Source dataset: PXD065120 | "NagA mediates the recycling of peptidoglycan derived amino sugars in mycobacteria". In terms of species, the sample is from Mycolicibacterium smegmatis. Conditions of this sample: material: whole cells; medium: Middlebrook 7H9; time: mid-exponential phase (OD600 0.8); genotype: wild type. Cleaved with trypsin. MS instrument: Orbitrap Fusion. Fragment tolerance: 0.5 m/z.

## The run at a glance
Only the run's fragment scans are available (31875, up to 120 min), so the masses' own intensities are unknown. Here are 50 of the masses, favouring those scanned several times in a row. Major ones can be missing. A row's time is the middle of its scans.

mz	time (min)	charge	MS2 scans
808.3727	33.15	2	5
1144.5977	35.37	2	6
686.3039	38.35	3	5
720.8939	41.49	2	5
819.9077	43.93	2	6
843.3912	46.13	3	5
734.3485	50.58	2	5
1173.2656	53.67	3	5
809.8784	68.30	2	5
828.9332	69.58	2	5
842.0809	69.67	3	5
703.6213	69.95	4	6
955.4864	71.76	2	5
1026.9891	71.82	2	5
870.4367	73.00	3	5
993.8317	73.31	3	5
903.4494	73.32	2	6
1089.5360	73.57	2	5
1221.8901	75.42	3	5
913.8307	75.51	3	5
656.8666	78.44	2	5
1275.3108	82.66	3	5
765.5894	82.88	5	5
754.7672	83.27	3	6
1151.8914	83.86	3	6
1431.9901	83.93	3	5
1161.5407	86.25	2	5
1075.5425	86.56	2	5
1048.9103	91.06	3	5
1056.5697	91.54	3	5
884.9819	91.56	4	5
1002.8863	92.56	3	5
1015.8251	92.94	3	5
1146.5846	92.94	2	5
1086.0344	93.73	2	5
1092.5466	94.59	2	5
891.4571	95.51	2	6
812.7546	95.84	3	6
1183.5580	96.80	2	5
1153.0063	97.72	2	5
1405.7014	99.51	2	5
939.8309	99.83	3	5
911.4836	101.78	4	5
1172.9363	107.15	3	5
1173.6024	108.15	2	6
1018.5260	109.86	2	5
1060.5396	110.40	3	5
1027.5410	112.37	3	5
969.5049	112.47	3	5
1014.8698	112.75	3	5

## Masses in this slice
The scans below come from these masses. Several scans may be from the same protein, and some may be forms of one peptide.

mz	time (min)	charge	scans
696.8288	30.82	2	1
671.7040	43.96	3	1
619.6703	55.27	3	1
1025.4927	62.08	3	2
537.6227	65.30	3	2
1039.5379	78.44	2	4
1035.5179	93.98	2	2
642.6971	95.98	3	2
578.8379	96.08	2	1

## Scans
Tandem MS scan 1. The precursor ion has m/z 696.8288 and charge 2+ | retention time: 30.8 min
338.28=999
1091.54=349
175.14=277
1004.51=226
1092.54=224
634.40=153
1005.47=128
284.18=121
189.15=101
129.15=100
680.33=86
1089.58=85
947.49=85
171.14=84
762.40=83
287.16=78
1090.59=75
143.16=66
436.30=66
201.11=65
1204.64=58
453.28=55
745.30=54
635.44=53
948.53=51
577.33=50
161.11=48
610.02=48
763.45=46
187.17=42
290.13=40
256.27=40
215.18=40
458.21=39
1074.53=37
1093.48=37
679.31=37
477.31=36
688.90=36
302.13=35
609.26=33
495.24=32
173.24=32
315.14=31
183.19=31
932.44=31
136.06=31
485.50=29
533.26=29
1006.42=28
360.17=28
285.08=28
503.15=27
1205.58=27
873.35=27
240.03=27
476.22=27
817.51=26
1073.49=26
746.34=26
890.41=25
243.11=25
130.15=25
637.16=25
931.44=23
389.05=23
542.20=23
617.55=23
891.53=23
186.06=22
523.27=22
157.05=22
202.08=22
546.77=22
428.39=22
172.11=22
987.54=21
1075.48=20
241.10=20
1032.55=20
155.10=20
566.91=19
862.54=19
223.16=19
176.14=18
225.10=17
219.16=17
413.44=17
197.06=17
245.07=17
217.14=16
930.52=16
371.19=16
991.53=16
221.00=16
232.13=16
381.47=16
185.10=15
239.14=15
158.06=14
Marked peaks: 1091.54 y10; 175.14 y1; 1004.51 y9; 1092.54 y10 M+1; 634.40 y5; 1005.47 y9 M+1; 284.18 b3-H2O; 189.15 b2; 947.49 y8; 171.14 b2-H2O; 762.40 y6; 1204.64 y11; 635.44 y5 M+1; 948.53 y8 M+1; 577.33 y4; 161.11 a2; 763.45 y6 M+1; 290.13 y2; 1074.53 y10-NH3; 302.13 b3; 1205.58 y11 M+1; 476.22 y3; 1073.49 y10-H2O; 890.41 y7; 987.54 y9-NH3; 1075.48 y10-NH3 M+1
Leading candidate: STLSGGQQGTWDR [99%]
Protein: tRNA (guanine-N(7)-)-methyltransferase (trmB, I7G1F8)

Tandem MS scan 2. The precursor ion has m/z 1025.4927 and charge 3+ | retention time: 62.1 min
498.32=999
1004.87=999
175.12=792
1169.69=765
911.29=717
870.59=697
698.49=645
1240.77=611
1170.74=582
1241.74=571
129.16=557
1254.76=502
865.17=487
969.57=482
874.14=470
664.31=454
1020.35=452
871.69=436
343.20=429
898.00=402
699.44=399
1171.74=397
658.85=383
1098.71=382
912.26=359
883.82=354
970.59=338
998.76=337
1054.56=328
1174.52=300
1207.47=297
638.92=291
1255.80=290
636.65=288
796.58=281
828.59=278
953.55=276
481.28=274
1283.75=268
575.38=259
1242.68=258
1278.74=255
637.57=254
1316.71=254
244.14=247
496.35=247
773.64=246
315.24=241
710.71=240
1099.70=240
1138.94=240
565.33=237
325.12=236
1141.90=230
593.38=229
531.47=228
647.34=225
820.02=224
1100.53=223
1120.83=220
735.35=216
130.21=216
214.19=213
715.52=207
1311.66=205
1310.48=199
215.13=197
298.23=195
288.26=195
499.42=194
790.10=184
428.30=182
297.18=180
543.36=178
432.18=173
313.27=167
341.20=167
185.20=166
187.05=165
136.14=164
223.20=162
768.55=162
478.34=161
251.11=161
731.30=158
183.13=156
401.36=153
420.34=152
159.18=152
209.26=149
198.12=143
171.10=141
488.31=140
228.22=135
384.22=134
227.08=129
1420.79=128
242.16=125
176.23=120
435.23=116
Marked peaks: 498.32 y4; 175.12 y1; 1169.69 y11; 870.59 y8; 698.49 y6; 969.57 y9; 874.14 y24+++; 664.31 b7; 871.69 y8 M+1; 343.20 b4; 1098.71 y10; 970.59 y9 M+1; 828.59 b16++; 953.55 b18++; 244.14 b3; 315.24 a4; 1099.70 y10 M+1; 565.33 a6; 593.38 b6; 735.35 b8; 1310.48 y24++; 288.26 y2; 499.42 y4 M+1; 428.30 a5; 297.18 b6++; 187.05 b2; 136.14 immonium Y; 401.36 y3; 159.18 a2
Leading candidate: EGGVLHAATDHM[+15.9949]GYAEHIAEVGDAEPLLR [99%]
Protein: tRNA (guanine-N(7)-)-methyltransferase (trmB, I7G1F8)

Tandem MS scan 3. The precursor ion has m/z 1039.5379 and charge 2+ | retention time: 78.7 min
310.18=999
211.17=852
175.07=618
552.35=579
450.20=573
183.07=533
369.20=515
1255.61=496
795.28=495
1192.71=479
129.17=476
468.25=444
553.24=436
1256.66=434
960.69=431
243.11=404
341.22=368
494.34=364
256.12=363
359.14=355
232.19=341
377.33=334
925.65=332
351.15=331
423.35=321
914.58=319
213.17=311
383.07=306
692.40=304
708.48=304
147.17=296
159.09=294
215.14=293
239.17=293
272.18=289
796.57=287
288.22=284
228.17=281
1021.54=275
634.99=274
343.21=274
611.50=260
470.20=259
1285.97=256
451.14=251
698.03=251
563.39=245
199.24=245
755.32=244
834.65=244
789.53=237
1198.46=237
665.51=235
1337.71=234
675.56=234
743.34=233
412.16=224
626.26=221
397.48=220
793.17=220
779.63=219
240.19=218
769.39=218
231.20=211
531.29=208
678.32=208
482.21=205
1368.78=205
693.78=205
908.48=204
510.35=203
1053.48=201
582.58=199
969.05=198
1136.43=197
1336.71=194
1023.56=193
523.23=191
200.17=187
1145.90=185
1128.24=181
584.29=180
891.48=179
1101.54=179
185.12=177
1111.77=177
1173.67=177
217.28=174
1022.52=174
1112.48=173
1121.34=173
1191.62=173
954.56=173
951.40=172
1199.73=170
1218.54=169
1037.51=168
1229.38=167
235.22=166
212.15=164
Marked peaks: 450.20 b5-H2O; 369.20 b4; 1255.61 y13; 795.28 y7; 129.17 y1-H2O; 468.25 b5; 1256.66 y13 M+1; 960.69 y19++; 341.22 a4; 494.34 y4; 256.12 b3; 351.15 b4-H2O; 692.40 b7-H2O; 708.48 y6; 147.17 y1; 159.09 b2; 228.17 a3; 563.39 b6-H2O; 1198.46 y12; 1368.78 y14; 1037.51 y10-NH3
Leading candidate: SAPLVLEIGSGTGTSTLEM[+15.9949]AK [99%]
Protein: tRNA (guanine-N(7)-)-methyltransferase (trmB, I7G1F8)

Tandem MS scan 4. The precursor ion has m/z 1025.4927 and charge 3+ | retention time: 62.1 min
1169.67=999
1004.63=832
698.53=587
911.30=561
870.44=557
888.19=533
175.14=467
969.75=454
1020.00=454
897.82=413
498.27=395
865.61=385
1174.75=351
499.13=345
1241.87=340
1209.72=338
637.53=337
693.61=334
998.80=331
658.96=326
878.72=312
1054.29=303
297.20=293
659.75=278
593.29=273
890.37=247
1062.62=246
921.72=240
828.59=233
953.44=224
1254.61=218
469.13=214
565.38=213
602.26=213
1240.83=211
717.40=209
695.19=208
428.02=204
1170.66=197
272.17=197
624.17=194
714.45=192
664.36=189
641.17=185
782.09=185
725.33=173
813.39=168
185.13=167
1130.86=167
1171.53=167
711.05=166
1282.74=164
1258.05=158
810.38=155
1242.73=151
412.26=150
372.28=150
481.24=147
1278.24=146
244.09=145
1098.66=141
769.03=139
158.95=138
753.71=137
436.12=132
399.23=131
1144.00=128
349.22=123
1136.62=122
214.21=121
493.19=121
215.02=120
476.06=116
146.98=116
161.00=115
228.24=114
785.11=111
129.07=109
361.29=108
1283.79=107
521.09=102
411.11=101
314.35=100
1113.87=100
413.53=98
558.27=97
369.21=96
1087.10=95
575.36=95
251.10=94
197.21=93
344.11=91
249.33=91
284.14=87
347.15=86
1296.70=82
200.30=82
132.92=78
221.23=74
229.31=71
Same precursor as scan 2 and at about the same time. Recurring here: scan 2's b18++, y1, y4, y6, y8, y9, y10 and y11.
Marked peaks: 1169.67 y11; 698.53 y6; 870.44 y8; 175.14 y1; 969.75 y9; 498.27 y4; 1241.87 y23++; 297.20 b6++; 593.29 b6; 1062.62 y19++; 828.59 b16++; 953.44 b18++; 565.38 a6; 717.40 b8-H2O; 664.36 b7; 813.39 y7; 1282.74 y12; 810.38 y15++; 244.09 b3; 1098.66 y10; 1283.79 y12 M+1; 314.35 y5++; 575.36 b6-H2O
Leading candidate: EGGVLHAATDHM[+15.9949]GYAEHIAEVGDAEPLLR [99%]
Protein: tRNA (guanine-N(7)-)-methyltransferase (trmB, I7G1F8)

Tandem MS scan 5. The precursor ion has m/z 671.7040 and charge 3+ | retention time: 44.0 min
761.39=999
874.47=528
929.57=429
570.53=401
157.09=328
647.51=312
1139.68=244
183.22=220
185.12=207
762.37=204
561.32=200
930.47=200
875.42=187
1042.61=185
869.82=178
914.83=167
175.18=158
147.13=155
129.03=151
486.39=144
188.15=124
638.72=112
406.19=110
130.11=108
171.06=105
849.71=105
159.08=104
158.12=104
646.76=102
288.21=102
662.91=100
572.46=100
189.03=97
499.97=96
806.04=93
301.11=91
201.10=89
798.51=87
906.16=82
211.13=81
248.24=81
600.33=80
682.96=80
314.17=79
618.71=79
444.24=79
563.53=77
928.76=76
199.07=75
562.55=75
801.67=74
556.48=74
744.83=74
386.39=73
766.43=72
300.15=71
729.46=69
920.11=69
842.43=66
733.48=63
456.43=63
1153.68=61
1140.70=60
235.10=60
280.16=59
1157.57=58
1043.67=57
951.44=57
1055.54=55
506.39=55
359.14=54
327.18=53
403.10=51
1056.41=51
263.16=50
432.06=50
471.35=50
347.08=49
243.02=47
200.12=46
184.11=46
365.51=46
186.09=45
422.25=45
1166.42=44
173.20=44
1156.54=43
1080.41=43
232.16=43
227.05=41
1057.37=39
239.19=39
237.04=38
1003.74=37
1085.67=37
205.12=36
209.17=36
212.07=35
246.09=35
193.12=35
Marked peaks: 761.39 b7; 874.47 b8; 929.57 y8; 570.53 y10++; 1139.68 y10; 762.37 b7 M+1; 561.32 y10-H2O++; 930.47 y8 M+1; 875.42 b8 M+1; 1042.61 y9; 147.13 y1; 486.39 b9++; 248.24 y2; 600.33 y5; 729.46 y6; 1140.70 y10 M+1; 1043.67 y9 M+1; 239.19 b2-NH3
Leading candidate: RVSTSDDLPISLERPVTK [99%]
Protein: tRNA (guanine-N(7)-)-methyltransferase (trmB, I7G1F8)

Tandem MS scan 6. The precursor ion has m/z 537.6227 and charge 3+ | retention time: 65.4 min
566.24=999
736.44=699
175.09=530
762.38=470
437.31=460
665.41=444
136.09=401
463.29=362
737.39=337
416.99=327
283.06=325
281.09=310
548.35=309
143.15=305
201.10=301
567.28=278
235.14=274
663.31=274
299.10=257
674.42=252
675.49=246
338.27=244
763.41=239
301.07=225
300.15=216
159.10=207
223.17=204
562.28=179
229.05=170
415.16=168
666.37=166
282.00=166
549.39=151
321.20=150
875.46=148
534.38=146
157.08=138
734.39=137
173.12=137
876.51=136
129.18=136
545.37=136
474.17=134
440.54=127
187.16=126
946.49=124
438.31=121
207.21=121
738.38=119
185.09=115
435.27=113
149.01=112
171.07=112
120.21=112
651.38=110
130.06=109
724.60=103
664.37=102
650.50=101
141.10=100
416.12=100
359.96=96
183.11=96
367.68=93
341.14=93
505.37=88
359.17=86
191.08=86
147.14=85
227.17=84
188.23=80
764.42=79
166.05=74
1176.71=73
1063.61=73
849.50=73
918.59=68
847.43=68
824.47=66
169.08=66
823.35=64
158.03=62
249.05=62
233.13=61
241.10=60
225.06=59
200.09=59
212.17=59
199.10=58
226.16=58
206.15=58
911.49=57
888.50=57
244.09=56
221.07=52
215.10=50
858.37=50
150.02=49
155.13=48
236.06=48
Marked peaks: 566.24 y4; 736.44 y6; 175.09 y1; 762.38 b7; 437.31 y3; 665.41 y5; 136.09 immonium Y; 737.39 y6 M+1; 548.35 b5; 201.10 b2; 567.28 y4 M+1; 663.31 b6; 338.27 y2; 763.41 b7 M+1; 666.37 y5 M+1; 549.39 b5 M+1; 321.20 y2-NH3; 875.46 b8; 173.12 a2; 946.49 b9; 435.27 b4; 664.37 b6 M+1; 183.11 b2-H2O; 1176.71 y10; 1063.61 y9; 849.50 y7
Leading candidate: AEPHIDVIAVEVYR [99%]
Protein: tRNA (guanine-N(7)-)-methyltransferase (trmB, I7G1F8)

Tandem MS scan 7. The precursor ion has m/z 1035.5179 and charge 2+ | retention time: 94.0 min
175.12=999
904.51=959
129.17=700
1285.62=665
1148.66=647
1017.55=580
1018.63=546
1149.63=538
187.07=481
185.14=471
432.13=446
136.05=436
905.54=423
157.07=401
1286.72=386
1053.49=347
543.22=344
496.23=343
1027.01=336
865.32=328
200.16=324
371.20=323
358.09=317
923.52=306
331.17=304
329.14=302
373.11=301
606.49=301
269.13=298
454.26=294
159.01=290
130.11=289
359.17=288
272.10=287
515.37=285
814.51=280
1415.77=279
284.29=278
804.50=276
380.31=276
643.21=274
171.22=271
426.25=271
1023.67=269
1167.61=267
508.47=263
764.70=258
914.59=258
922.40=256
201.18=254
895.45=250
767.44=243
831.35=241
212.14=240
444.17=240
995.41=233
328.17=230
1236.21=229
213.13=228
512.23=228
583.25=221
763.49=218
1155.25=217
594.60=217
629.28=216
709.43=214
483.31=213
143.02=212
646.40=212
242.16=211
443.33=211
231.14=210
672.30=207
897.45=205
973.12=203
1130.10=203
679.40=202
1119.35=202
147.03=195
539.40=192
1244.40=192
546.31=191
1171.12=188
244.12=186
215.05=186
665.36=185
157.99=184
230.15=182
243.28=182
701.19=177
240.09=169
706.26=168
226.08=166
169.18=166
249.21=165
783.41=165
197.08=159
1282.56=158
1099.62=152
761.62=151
Marked peaks: 175.12 y1; 904.51 y9; 1285.62 y12; 1148.66 y11; 1017.55 y10; 1149.63 y11 M+1; 432.13 y4; 905.54 y9 M+1; 157.07 y1-H2O; 1286.72 y12 M+1; 1053.49 b10; 543.22 b6; 331.17 y3; 329.14 b4; 922.40 b9; 212.14 b3-H2O; 444.17 b5; 646.40 y6; 230.15 b3; 1282.56 a13
Leading candidate: GDGVDVLEHMIGSNTLTGVR [99%]
Protein: tRNA (guanine-N(7)-)-methyltransferase (trmB, I7G1F8)

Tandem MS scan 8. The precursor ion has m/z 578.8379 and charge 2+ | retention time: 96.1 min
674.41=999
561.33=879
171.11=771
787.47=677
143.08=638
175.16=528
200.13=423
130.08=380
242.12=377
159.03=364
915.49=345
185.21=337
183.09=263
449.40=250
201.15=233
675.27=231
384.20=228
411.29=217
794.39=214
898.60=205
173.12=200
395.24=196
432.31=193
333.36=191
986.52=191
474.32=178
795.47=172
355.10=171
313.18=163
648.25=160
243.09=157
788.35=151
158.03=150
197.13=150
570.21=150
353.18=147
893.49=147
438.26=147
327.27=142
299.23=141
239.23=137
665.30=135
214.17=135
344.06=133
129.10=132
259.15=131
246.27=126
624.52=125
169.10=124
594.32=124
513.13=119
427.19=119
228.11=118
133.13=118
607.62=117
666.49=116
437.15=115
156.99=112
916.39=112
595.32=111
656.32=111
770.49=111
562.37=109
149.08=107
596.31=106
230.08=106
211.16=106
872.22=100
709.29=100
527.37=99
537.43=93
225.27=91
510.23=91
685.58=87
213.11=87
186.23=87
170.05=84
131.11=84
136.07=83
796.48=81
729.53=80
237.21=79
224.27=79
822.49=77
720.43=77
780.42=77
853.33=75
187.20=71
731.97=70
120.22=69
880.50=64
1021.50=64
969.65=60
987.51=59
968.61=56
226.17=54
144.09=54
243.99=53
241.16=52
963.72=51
Marked peaks: 674.41 y6; 561.33 y5; 171.11 b2; 787.47 y7; 143.08 a2; 175.16 y1; 242.12 b3; 915.49 y8; 675.27 y6 M+1; 986.52 y9; 474.32 y4; 788.35 y7 M+1; 353.18 b4-NH3; 214.17 a3; 916.39 y8 M+1; 770.49 y7-NH3; 562.37 y5 M+1; 224.27 b3-H2O; 969.65 y9-NH3; 987.51 y9 M+1; 968.61 y9-H2O
Leading candidate: GLAQLLSAIDR [99%]
Protein: tRNA (guanine-N(7)-)-methyltransferase (trmB, I7G1F8)

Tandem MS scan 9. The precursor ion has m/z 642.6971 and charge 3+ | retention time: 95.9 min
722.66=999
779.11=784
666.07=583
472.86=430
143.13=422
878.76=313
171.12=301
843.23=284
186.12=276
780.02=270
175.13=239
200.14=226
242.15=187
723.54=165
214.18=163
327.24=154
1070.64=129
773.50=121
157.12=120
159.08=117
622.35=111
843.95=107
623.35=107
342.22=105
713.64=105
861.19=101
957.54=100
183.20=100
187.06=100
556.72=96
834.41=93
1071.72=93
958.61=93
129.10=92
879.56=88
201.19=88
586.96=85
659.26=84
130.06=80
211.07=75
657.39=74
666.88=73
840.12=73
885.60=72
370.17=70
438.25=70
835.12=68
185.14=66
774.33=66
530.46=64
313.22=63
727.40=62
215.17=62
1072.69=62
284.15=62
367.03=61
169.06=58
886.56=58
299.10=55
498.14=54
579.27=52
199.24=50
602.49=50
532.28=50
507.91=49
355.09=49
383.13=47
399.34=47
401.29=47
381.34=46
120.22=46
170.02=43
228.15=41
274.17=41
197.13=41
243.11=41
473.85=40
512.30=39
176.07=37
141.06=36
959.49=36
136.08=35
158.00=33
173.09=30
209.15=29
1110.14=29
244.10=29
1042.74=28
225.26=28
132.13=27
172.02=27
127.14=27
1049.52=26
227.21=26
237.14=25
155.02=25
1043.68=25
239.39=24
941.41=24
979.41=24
Relative to scan 8, this peptide measures about 769.41 Da heavier. The peaks in common include that scan's b2, b3 and y1.
Marked peaks: 722.66 y13++; 779.11 y14++; 666.07 y12++; 472.86 y8++; 143.13 a2; 878.76 y16++; 171.12 b2; 843.23 y15++; 175.13 y1; 242.15 b3; 214.18 a3; 157.12 y1-H2O; 622.35 y11++; 342.22 a4 or b7++; 713.64 y13-H2O++; 586.96 y10++; 659.26 y6; 370.17 b4; 530.46 y9++; 602.49 y5
Leading candidate: GLAQLLSAIDREGVTNIR [99%]
Protein: tRNA (guanine-N(7)-)-methyltransferase (trmB, I7G1F8)

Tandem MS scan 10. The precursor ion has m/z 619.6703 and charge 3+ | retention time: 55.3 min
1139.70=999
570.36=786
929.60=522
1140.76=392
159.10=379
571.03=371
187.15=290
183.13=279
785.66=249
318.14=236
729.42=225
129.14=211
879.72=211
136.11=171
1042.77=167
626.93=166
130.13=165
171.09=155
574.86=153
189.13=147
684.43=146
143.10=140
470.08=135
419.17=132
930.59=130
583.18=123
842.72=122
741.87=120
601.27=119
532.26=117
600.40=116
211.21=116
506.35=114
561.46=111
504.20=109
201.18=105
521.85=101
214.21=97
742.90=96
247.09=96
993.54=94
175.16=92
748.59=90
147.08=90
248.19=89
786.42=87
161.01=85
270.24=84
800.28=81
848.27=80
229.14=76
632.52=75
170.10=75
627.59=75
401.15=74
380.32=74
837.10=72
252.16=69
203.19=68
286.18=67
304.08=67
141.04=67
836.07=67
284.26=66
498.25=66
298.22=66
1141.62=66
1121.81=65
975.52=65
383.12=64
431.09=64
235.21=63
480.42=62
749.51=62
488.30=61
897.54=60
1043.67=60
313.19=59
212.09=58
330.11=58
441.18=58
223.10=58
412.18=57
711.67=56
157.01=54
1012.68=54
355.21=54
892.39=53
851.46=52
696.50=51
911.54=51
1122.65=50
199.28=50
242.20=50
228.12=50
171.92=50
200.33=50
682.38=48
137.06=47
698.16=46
Against scan 5, the neutral mass is about 156.10 Da lighter. Recurring here: that scan's y1, y2, y5, y6, y8, y9, y10 and y10++.
Marked peaks: 1139.70 y10; 570.36 y10++; 929.60 y8; 1140.76 y10 M+1; 159.10 a2; 187.15 b2; 785.66 y14++; 729.42 y6; 129.14 y1-H2O; 879.72 y16++; 1042.77 y9; 626.93 y11++; 684.43 y12++; 930.59 y8 M+1; 741.87 y13++; 600.40 y5; 561.46 y10-H2O++; 521.85 y9++; 147.08 y1; 248.19 y2; 270.24 b3-H2O; 836.07 y15++; 1043.67 y9 M+1
Leading candidate: VSTSDDLPISLERPVTK [99%]
Protein: tRNA (guanine-N(7)-)-methyltransferase (trmB, I7G1F8)

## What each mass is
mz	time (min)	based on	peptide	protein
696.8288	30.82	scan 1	STLSGGQQGTWDR	trmB
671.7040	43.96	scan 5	RVSTSDDLPISLERPVTK	trmB
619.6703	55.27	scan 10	VSTSDDLPISLERPVTK	trmB
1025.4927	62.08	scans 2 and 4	EGGVLHAATDHM[+15.9949]GYAEHIAEVGDAEPLLR	trmB
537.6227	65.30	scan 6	AEPHIDVIAVEVYR	trmB
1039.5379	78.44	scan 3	SAPLVLEIGSGTGTSTLEM[+15.9949]AK	trmB
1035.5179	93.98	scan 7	GDGVDVLEHMIGSNTLTGVR	trmB
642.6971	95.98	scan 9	GLAQLLSAIDREGVTNIR	trmB
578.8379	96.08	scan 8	GLAQLLSAIDR	trmB

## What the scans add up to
- Scans 1, 2, 3, 4, 5, 6, 7, 8, 9 and 10: 9 peptides of tRNA (guanine-N(7)-)-methyltransferase (trmB, I7G1F8). These scans cover residues 44-56, 85-119, 121-138, 142-161 and 193-239 of its 259 residues.